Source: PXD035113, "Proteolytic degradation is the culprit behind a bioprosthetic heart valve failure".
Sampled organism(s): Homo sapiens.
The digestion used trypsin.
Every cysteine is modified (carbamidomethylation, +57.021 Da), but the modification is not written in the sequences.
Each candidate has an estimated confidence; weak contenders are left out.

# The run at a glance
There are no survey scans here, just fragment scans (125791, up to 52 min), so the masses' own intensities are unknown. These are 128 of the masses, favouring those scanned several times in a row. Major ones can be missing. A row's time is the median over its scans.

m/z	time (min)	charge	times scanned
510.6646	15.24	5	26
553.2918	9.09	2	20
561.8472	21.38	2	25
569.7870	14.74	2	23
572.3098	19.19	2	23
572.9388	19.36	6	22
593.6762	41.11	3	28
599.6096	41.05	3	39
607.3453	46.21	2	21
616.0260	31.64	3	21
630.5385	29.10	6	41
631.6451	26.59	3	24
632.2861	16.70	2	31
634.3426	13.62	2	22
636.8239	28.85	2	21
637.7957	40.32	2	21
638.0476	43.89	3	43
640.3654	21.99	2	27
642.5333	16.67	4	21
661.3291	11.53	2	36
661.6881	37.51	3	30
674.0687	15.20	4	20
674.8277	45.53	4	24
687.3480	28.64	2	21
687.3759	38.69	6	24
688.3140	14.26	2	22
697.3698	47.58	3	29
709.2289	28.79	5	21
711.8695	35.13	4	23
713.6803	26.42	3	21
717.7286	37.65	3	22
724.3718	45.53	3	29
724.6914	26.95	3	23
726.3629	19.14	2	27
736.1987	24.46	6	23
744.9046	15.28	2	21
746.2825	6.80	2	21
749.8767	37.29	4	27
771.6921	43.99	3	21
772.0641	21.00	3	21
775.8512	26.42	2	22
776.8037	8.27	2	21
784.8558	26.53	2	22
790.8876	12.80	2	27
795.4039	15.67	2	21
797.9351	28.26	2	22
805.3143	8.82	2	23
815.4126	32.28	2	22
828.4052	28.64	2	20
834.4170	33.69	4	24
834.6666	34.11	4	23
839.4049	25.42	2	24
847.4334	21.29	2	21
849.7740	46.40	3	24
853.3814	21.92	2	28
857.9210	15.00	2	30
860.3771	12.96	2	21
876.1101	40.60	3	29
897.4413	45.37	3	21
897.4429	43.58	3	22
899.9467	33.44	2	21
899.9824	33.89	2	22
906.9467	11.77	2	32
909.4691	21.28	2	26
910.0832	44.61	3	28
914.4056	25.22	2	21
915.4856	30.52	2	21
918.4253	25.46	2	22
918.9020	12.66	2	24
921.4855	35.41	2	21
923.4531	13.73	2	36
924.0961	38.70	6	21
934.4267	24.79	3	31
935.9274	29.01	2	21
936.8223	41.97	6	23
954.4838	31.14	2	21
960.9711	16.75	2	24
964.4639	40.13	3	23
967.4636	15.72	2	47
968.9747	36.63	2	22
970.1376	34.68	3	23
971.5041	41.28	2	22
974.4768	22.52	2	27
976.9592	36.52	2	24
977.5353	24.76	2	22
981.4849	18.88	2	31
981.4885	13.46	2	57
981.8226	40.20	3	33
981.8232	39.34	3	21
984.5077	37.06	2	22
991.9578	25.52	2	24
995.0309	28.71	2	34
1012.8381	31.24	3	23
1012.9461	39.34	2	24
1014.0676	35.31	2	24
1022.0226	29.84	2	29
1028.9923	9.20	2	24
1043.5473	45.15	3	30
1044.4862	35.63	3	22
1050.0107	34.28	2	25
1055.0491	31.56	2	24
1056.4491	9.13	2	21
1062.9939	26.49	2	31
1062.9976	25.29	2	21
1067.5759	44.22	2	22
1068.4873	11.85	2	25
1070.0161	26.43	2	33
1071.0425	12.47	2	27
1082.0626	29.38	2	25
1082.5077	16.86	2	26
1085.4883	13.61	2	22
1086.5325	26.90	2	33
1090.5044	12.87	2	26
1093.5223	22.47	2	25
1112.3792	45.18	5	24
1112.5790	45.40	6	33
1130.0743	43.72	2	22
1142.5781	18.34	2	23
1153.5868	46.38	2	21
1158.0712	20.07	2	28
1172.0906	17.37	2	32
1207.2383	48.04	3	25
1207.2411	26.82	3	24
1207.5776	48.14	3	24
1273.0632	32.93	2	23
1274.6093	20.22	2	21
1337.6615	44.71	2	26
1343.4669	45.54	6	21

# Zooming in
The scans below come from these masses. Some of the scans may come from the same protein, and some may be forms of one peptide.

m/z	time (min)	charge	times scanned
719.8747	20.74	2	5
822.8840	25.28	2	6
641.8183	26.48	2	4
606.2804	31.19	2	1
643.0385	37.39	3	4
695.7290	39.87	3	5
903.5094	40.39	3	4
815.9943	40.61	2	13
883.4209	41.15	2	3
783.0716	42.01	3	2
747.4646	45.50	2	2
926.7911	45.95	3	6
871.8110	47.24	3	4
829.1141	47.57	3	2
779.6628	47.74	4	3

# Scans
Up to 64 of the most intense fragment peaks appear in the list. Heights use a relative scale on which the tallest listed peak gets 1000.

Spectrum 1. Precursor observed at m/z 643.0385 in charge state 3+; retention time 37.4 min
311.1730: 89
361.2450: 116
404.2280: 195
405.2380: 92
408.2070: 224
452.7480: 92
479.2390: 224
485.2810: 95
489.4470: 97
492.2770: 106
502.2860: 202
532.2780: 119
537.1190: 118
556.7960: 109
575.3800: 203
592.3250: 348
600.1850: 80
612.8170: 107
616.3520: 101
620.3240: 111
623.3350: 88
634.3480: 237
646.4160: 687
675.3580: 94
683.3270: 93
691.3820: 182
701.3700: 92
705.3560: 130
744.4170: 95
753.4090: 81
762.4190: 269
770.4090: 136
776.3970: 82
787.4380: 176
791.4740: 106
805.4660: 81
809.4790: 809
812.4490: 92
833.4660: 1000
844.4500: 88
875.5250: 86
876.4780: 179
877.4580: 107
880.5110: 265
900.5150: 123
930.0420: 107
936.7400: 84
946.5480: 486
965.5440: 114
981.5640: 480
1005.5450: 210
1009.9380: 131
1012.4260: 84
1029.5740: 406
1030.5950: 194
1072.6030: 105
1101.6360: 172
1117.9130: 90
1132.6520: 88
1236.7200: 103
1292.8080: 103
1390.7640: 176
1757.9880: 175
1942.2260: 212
Candidate peptides: {"AGLLGAHAAAITAYALTLTK": "90%"}
Source protein: Complement C4-B (C4B, P0C0L5) (or a close relative)
Marked peaks:
ion	m/z
y3 +LTK	361.25
y5 +LT	575.38
y6 +A	646.42
y7 +Y	809.48
y7^2	405.24
y8 +A	880.51
y9 +T	981.56
y12 +AAI	1236.72
b8	691.38
b9 +A	762.42
b10 +A	833.47
b11 +I	946.55
y7-18	791.47
b9-18	744.42
b12-18	1029.57
a10	805.47

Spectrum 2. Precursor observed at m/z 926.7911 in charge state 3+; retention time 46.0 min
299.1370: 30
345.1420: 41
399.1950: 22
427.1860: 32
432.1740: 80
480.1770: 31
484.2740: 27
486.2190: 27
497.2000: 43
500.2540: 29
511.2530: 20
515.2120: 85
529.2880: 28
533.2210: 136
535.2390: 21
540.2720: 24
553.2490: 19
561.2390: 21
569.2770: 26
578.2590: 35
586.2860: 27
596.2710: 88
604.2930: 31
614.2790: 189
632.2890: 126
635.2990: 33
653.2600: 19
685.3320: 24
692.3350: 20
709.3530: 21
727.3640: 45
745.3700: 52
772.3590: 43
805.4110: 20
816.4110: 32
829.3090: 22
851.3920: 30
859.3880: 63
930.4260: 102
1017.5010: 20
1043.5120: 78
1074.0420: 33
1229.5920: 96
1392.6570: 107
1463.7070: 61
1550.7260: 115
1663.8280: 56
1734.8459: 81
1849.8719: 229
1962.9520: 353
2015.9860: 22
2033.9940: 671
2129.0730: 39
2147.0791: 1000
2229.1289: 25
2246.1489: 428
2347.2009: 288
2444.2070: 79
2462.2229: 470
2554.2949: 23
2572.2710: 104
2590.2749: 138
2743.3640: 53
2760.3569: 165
Candidate peptides: {"STQDTVIALDALSAYWIASHTTEER": "99%"}
Source protein: Complement C4-B (C4B, P0C0L5) (or a close relative)
Marked peaks:
ion	m/z
y5	635.30
y6 +H	772.36
y7 +S	859.39
y8 +A	930.43
y9 +I	1043.51
y10 +W	1229.59
y11 +Y	1392.66
y13 +SA	1550.73
y15 +AL	1734.85
y16 +D	1849.87
y17 +L	1962.95
y18 +A	2033.99
y18^2	1017.50
y19 +I	2147.08
y19^2	1074.04
y20 +V	2246.15
y21 +T	2347.20
y22 +D	2462.22
y23 +Q	2590.27
b4	432.17
b5 +T	533.22
b6 +V	632.29
b7 +I	745.37
b8 +A	816.41
y18-18	2015.99
y19-18	2129.07
y20-17	2229.13
y22-18	2444.21
y23-18	2572.27
b3-18	299.14
b5-18	515.21
b6-18	614.28
b7-18	727.36
a6	604.29
internal TQD	345.14

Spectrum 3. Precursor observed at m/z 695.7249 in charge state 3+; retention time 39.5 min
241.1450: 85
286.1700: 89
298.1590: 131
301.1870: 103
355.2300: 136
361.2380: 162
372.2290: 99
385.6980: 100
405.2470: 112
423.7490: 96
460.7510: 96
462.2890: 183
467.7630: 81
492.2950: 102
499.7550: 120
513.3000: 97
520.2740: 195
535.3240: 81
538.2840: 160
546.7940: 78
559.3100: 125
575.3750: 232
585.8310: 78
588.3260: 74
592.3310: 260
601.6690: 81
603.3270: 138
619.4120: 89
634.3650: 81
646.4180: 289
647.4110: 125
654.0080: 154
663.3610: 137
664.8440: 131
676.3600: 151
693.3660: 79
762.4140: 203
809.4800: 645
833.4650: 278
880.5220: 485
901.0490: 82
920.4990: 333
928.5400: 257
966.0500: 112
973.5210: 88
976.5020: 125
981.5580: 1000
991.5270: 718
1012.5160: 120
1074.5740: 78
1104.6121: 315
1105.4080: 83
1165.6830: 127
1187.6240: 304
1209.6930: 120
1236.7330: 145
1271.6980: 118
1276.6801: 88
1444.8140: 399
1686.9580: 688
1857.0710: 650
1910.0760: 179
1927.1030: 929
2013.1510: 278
Relative to scan 1, the neutral mass is about 158.06 Da heavier. Shared peaks include scan 1's y3, y5, y6, y7, y7^2, y8, y9 and y12. Shifted by that mass: that scan's b9 to 920.50 (b11 here), b10 to 991.53 (b12 here), b11 to 1104.61 (b13 here).
Candidate peptides: {"ASAGLLGAHAAAITAYALTLTK": "99%"}
Source protein: Complement C4-B (C4B, P0C0L5) (or a close relative)
Marked peaks:
ion	m/z
y3 +LTK	361.24
y4 +T	462.29
y5 +L	575.38
y6 +A	646.42
y7 +Y	809.48
y7^2	405.25
y8 +A	880.52
y9 +T	981.56
y11 +AI	1165.68
y12 +A	1236.73
y14 +HA	1444.81
y19^2	928.54
y20 +A	1927.10
b6	513.30
b11	920.50
b11^2	460.75
b12 +A	991.53
b13 +I	1104.61
b14^2 +T	603.33
b15 +A	1276.68
y20-17	1910.08
b12-18	973.52

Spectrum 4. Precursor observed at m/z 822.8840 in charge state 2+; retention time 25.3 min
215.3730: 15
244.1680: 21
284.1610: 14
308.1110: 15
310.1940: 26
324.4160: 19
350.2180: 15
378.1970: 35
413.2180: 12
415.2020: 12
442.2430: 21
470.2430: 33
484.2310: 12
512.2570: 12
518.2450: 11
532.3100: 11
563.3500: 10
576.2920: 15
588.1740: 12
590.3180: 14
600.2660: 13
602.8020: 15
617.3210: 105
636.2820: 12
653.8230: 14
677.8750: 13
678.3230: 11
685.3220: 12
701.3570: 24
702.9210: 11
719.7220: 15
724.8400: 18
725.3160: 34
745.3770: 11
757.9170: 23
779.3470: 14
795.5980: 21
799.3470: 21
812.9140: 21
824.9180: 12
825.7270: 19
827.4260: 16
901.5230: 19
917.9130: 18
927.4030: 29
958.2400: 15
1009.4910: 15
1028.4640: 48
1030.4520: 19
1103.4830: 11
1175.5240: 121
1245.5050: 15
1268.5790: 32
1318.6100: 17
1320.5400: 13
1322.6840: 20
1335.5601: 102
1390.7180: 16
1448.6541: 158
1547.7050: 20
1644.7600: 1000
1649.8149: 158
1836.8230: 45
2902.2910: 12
Candidate peptides: {"PVLCFTQYEESSGK": "99%"}
Source protein: Properdin (CFP, P27918)
Marked peaks:
ion	m/z
y4	378.20
y6 +EE	636.28
y7 +Y	799.35
y8 +Q	927.40
y9 +T	1028.46
y10 +F	1175.52
y11 +C	1335.56
y12 +L	1448.65
y13 +V	1547.71
b4	470.24
b5 +F	617.32
b8 +TQY	1009.49
precursor	1644.76

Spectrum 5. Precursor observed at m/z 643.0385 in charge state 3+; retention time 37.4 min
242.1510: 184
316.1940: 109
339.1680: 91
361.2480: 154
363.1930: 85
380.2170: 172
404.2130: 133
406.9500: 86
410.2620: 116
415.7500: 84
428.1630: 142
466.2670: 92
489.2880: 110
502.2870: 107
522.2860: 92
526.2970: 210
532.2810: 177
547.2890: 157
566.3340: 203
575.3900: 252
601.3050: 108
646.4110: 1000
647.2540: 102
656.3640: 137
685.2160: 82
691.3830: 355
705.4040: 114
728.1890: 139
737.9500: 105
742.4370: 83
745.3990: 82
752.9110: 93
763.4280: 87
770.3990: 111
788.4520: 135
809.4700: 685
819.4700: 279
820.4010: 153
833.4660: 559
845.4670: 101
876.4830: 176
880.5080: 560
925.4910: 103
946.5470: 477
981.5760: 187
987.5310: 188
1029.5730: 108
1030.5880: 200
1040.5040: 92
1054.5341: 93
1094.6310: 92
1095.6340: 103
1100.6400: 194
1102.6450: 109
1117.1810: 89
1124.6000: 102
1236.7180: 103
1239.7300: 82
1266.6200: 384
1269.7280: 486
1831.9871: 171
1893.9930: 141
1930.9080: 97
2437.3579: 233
The same precursor as scan 1 and at about the same time. Shared peaks include that scan's b10, b11, y3, y6, y7, y8, y9 and y12.
Candidate peptides: {"AGLLGAHAAAITAYALTLTK": "90%"}
Source protein: Complement C4-B (C4B, P0C0L5) (or a close relative)
Marked peaks:
ion	m/z
y3 +LTK	361.25
y6 +ALT	646.41
y7 +Y	809.47
y8 +A	880.51
y9 +T	981.58
y10 +I	1094.63
y12 +AA	1236.72
b3 +AGL	242.15
b8	691.38
b10 +AA	833.47
b11 +I	946.55
b12-18	1029.57
b13-18	1100.64
y10 13C	1095.63

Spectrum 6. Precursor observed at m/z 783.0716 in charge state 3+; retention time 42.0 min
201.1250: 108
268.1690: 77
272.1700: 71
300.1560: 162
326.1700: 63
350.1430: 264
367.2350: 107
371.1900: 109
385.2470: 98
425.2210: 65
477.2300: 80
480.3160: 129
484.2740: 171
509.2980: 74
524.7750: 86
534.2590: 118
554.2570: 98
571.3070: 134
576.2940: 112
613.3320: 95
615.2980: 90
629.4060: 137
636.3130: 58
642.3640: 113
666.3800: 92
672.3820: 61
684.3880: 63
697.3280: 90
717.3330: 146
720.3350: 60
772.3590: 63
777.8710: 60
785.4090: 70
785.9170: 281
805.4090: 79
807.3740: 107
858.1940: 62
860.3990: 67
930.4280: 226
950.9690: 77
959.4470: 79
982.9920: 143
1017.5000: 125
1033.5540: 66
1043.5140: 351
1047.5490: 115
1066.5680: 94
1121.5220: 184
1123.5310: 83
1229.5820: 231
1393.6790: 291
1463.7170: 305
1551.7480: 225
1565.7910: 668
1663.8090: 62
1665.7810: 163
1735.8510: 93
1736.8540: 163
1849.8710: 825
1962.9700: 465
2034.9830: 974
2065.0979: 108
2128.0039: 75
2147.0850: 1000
Relative to scan 2, this peptide measures about 431.16 Da lighter. Recurring here: that scan's y6, y8, y9, y10, y16, y17, y18^2 and y19. Shifted by that mass: scan 2's b6 to 201.13 (b2 here), b8 to 385.25 (b4 here).
Candidate peptides: {"TVIALDALSAYWIASHTTEER": "99%"}
Source protein: Complement C4-B (C4B, P0C0L5) (or a close relative)
Marked peaks:
ion	m/z
y4	534.26
y6 +HT	772.36
y8 +AS	930.43
y9 +I	1043.51
y10 +W	1229.58
y10^2	615.30
y12 +AY	1463.72
y14 +LS	1663.81
y16 +DA	1849.87
y17 +L	1962.97
y18^2 +A	1017.50
y19 +I	2147.09
b2 +TV	201.13
b4 +IA	385.25
b7 +LDA	684.39
b4-18	367.24
b5-18	480.32
b7-18	666.38
internal ALD	300.16
internal ALDA	371.19

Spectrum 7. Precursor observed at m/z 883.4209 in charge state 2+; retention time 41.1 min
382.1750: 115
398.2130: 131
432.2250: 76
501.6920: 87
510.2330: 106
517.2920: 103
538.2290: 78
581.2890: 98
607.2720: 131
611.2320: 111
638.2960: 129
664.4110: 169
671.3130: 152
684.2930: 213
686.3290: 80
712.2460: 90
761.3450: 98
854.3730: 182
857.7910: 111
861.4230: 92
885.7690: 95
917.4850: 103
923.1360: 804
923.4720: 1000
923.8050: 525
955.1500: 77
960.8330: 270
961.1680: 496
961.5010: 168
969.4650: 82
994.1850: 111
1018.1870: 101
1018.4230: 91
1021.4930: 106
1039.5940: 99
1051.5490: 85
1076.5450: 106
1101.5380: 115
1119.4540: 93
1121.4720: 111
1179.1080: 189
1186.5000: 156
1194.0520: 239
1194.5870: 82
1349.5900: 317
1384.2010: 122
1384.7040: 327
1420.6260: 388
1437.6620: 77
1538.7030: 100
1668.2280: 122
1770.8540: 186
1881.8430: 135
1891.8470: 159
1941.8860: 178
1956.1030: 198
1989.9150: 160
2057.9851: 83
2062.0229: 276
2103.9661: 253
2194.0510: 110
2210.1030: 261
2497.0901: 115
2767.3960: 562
Candidate peptides: {"AYFQQYGCTFTAVIP": "85%"}
Source protein: GDP-L-fucose synthase (GFUS, Q13630)
Marked peaks:
ion	m/z
b3 +AYF	382.18
b4 +Q	510.23
b5 +Q	638.30
b9	1119.45

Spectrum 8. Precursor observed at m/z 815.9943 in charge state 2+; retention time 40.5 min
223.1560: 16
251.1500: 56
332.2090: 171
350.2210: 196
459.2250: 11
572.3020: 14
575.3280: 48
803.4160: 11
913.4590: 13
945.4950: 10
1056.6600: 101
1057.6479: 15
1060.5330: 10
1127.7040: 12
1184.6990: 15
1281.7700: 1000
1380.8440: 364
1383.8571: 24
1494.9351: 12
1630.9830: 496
Candidate peptides: {"HLVPGAPFLLQALVR": "90%"}
Source protein: Complement C4-B (C4B, P0C0L5) (or a close relative)
Marked peaks:
ion	m/z
y9	1056.66
y10 +A	1127.70
y11 +G	1184.70
y12 +P	1281.77
y13 +V	1380.84
b2 +HL	251.15
b3 +V	350.22
b6 +PGA	575.33
b3-18	332.21
a2	223.16
precursor	1630.98

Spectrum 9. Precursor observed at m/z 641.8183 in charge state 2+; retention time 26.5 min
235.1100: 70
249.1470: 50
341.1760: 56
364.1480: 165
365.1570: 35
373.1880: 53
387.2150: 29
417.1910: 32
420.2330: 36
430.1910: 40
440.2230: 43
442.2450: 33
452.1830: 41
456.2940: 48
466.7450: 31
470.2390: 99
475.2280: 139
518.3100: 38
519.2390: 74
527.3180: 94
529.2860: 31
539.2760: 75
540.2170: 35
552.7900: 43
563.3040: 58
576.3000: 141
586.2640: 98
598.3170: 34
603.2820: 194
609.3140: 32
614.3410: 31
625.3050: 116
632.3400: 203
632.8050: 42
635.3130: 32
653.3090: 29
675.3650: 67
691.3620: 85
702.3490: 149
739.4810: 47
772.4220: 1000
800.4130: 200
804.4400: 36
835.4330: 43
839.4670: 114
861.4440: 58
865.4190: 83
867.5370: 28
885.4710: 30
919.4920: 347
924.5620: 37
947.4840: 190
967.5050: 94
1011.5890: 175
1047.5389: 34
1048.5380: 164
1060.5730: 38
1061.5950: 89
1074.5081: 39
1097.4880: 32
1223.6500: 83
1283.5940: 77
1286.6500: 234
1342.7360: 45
Candidate peptides: {"SFEFPVGDAVSK": "90%"}
Source protein: Complement C4-B (C4B, P0C0L5) (or a close relative)
Marked peaks:
ion	m/z
y6	576.30
y7 +V	675.37
y8 +P	772.42
y9 +F	919.49
y10 +E	1048.54
b2 +SF	235.11
b3 +E	364.15
precursor-18^2	632.81

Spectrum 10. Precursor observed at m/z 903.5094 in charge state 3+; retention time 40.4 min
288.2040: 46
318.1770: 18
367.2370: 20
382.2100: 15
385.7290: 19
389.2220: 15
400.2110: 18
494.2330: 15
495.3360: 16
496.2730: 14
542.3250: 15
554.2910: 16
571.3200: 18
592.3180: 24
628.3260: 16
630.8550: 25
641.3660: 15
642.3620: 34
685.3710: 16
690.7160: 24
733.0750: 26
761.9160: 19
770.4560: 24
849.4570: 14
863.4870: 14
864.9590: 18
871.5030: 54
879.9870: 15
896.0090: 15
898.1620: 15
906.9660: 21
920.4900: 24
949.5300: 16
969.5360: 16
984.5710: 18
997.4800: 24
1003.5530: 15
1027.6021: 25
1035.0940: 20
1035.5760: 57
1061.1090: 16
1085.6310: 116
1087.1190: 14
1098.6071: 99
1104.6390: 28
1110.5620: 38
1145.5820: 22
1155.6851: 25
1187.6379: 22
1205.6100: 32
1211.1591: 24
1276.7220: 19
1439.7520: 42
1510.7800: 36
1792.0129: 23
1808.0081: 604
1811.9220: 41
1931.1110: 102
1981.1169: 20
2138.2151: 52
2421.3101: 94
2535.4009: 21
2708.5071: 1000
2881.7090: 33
Against scan 3, the neutral mass is about 623.35 Da heavier. Recurring here: that scan's b11. Shifted by that mass: that scan's y3 to 984.57 (y9 here), y4 to 1085.63 (y10 here).
Candidate peptides: {"ASAGLLGAHAAAITAYALTLTKAPADLR": "99%"}
Source protein: Complement C4-B (C4B, P0C0L5)
Marked peaks:
ion	m/z
y2 +LR	288.20
y5 +PAD	571.32
y6 +A	642.36
y7 +K	770.46
y7^2	385.73
y8 +T	871.50
y9 +L	984.57
y10 +T	1085.63
y19	1931.11
y22^2 +GAH	1098.61
b8	641.37
b10 +HA	849.46
b11 +A	920.49
b12^2 +A	496.27
b15 +ITA	1276.72
b16 +Y	1439.75
b17 +A	1510.78
b23	2138.22
b26 +PAD	2421.31
b26^2	1211.16
y5-17	554.29
b5-18	382.21
b14-18	1187.64
b23-17^2	1061.11
precursor	2708.51

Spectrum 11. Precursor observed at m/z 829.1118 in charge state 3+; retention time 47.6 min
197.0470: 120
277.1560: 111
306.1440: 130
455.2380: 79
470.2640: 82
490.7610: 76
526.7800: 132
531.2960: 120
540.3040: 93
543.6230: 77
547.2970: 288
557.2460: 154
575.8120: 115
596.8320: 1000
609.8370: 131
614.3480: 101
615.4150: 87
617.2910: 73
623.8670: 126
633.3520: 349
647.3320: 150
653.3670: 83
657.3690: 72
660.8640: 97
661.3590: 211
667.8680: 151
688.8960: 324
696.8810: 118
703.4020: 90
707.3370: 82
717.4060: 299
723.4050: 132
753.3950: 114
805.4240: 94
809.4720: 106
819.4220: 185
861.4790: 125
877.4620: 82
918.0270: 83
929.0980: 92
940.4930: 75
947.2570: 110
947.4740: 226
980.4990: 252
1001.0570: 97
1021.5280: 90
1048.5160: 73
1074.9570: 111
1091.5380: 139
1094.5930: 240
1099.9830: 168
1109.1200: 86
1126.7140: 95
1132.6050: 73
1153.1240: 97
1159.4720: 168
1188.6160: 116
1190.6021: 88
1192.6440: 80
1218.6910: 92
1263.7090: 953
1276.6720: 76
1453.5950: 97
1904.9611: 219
Candidate peptides: {"LHLETDSLALVALGALDTALYAAGS": "90%"}
Source protein: Complement C4-B (C4B, P0C0L5) (or a close relative)
Marked peaks:
ion	m/z
b8^2	455.24
b9 +A	980.50
b9^2	490.76
b10^2 +L	547.30
b11 +V	1192.64
b11^2	596.83
b12 +A	1263.71
b13^2 +L	688.90
b14^2 +G	717.41
b16^2 +AL	809.47
y12-18	1091.54
b23-18^2	1153.12
internal YAA	306.14

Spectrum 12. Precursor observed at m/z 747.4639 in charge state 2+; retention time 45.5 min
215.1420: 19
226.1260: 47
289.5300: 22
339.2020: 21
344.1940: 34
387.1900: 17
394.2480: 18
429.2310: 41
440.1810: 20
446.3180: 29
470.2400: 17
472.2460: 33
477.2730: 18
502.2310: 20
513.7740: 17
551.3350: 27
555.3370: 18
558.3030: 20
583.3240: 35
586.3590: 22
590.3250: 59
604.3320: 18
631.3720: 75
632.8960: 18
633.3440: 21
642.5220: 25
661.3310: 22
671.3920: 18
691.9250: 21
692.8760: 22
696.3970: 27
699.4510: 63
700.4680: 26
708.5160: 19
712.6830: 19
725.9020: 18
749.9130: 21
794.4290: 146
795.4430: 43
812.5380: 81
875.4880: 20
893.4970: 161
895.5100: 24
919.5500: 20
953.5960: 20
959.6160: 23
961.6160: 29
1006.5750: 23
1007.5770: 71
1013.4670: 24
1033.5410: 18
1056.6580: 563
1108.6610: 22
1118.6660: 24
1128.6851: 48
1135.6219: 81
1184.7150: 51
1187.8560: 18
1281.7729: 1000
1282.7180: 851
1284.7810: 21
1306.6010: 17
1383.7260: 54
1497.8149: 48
Relative to scan 8, the neutral mass is about 137.06 Da lighter. Shared peaks include scan 8's y9, y11 and y12.
Candidate peptides: {"LVPGAPFLLQALVR": "99%"}
Source protein: Complement C4-B (C4B, P0C0L5) (or a close relative)
Marked peaks:
ion	m/z
y6	699.45
y7 +L	812.54
y8 +F	959.62
y9 +P	1056.66
y11 +GA	1184.72
y12 +P	1281.77
internal PGAPF	470.24
internal PGAPFL	583.32

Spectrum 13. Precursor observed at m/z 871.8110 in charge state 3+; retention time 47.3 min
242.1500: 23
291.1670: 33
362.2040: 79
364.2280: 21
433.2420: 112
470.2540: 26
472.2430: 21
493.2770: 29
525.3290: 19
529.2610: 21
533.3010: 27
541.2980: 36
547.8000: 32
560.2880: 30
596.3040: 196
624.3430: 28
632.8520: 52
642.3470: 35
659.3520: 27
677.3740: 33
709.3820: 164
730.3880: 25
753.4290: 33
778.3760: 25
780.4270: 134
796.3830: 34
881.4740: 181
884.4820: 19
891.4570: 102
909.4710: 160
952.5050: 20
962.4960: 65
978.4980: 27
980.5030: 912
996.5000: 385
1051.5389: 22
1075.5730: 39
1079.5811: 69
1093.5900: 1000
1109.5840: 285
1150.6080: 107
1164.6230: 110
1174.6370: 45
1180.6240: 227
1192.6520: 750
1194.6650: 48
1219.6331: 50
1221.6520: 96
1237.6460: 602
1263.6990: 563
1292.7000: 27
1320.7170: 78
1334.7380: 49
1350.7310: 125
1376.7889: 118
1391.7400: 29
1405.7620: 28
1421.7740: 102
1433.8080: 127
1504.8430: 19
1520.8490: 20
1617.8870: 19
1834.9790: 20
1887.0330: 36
Compared with scan 11, the neutral mass is about 128.10 Da heavier. Shared peaks include scan 11's b9, b11 and b12.
Candidate peptides: {"LHLETDSLALVALGALDTALYAAGSK": "99%"}
Source protein: Complement C4-B (C4B, P0C0L5) (or a close relative)
Marked peaks:
ion	m/z
y3 +GSK	291.17
y4 +A	362.20
y5 +A	433.24
y6 +Y	596.30
y7 +L	709.38
y8 +A	780.43
y9 +T	881.47
y10 +D	996.50
y11 +L	1109.58
y12 +A	1180.62
y13 +G	1237.65
y14 +L	1350.73
y15 +A	1421.77
y16 +V	1520.85
b4	493.28
b7 +TDS	796.38
b8 +L	909.47
b9 +A	980.50
b10 +L	1093.59
b11 +V	1192.65
b12 +A	1263.70
b13 +L	1376.79
b14 +G	1433.81
b15 +A	1504.84
y10-18	978.50
y13-18	1219.63
b7-18	778.38
b8-18	891.46
b9-18	962.50
b10-18	1075.57
b11-18	1174.64
b19-18	1887.03
internal ALG	242.15

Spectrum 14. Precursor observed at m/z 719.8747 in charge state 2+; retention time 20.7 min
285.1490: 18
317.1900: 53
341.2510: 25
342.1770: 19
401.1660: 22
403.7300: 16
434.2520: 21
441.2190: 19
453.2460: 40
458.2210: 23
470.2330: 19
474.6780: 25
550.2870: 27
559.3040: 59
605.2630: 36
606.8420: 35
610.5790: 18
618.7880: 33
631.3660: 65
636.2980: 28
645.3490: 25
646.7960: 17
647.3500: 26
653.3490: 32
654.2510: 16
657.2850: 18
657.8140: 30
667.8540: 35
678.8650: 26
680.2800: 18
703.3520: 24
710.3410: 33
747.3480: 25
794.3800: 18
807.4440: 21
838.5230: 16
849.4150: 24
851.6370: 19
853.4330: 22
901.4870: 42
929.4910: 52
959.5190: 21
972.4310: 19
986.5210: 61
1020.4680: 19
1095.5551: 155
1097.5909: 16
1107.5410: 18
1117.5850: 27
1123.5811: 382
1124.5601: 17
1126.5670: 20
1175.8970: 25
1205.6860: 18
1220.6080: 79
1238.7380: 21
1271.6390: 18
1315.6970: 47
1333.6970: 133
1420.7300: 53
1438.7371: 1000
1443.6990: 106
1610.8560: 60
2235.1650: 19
Candidate peptides: {"RPDLYGNLGHPLS": "90%"}
Source protein: Deaminated glutathione amidase (NIT1, Q86X76)
Marked peaks:
ion	m/z
y4	453.25
b8	929.49
b9 +G	986.52
b10 +H	1123.58
b11 +P	1220.61
b12 +L	1333.70
y9-18^2	470.23
b12-18	1315.70
a8	901.49
internal GNLG	342.18

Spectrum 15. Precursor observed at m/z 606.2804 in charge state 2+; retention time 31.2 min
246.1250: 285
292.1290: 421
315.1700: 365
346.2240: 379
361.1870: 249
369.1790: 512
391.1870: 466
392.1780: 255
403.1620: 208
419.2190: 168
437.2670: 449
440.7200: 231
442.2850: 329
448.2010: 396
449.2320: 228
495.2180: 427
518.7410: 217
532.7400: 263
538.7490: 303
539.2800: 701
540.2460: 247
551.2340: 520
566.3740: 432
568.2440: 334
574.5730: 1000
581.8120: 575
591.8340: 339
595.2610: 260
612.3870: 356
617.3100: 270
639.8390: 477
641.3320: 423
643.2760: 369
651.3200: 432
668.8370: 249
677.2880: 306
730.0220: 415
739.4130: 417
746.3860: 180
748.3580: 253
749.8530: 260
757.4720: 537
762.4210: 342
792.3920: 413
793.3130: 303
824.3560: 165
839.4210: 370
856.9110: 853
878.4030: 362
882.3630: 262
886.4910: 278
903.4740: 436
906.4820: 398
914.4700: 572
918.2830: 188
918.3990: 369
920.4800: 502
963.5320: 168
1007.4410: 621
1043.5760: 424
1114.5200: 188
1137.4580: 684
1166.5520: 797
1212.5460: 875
Candidate peptides: {"GSFEFPVGDAVS": "75%"}
Source protein: Complement C4-B (C4B, P0C0L5) (or a close relative), if the peptide is right
Marked peaks:
ion	m/z
y4	391.19
y5 +G	448.20
b3 +GSF	292.13
b5 +EF	568.24
b10	1007.44
b4-18	403.16
b9-18	918.40
a5	540.25

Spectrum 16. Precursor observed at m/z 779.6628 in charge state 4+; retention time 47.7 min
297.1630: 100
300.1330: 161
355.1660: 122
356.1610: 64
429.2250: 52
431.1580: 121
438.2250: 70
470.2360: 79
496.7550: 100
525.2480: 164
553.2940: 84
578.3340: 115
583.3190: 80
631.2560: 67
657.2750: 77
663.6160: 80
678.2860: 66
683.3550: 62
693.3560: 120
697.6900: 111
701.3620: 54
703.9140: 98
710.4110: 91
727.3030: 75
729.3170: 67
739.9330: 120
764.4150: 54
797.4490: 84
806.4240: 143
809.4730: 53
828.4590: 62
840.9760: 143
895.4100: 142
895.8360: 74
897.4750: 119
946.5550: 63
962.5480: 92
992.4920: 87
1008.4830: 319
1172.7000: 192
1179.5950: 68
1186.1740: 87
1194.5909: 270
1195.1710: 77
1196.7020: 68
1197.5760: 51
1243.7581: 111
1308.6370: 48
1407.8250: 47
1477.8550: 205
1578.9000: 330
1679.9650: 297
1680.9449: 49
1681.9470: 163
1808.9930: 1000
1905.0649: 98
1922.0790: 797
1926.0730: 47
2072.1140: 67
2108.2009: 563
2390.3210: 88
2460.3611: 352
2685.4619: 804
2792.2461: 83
Candidate peptides: {"SDPMPQAPALWIETTAYALLHLLLHEGK": "99%"}
Source protein: Complement C4-B (C4B, P0C0L5) (or a close relative)
Marked peaks:
ion	m/z
y4	470.24
y5 +L	583.32
y7 +LL	809.47
y8 +H	946.56
y10 +LL	1172.70
y11 +A	1243.76
y12^2 +Y	703.91
y13 +A	1477.86
y14 +T	1578.90
y15 +T	1679.97
y16 +E	1808.99
y17 +I	1922.08
y21^2	1195.17
y22 +A	2460.36
y24 +PQ	2685.46
y24^3	895.84
b4	431.16
b7 +PQA	727.30
b9 +PA	895.41
b10 +L	1008.48
y17-17	1905.06
y21-18^2	1186.17
internal PMPQA	525.25
internal PQAPAL	578.33

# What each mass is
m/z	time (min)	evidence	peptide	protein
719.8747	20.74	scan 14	RPDLYGNLGHPLS	NIT1
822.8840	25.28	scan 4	PVLCFTQYEESSGK	CFP
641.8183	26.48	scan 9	SFEFPVGDAVSK	C4B (or a close relative)
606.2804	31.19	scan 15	GSFEFPVGDAVS (uncertain)	C4B (or a close relative), if the peptide is right
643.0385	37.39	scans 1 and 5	AGLLGAHAAAITAYALTLTK	C4B (or a close relative)
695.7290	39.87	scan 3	ASAGLLGAHAAAITAYALTLTK	C4B (or a close relative)
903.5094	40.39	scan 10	ASAGLLGAHAAAITAYALTLTKAPADLR	C4B
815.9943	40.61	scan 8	HLVPGAPFLLQALVR	C4B (or a close relative)
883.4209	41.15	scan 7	AYFQQYGCTFTAVIP	GFUS
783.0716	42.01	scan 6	TVIALDALSAYWIASHTTEER	C4B (or a close relative)
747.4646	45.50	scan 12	LVPGAPFLLQALVR	C4B (or a close relative)
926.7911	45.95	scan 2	STQDTVIALDALSAYWIASHTTEER	C4B (or a close relative)
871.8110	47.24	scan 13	LHLETDSLALVALGALDTALYAAGSK	C4B (or a close relative)
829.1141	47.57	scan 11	LHLETDSLALVALGALDTALYAAGS	C4B (or a close relative)
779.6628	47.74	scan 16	SDPMPQAPALWIETTAYALLHLLLHEGK	C4B (or a close relative)

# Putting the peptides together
- Scans 1, 2, 3, 5, 6, 8, 9, 10, 11, 12, 13 and 16: 11 peptides of Complement C4-B (C4B, P0C0L5). These scans cover residues 377-391, 589-614, 918-929, 1183-1210, 1251-1278 and 1301-1325 of its 1744 residues. 10 of the peptides could also come from a close relative. Scan 15 may belong here too.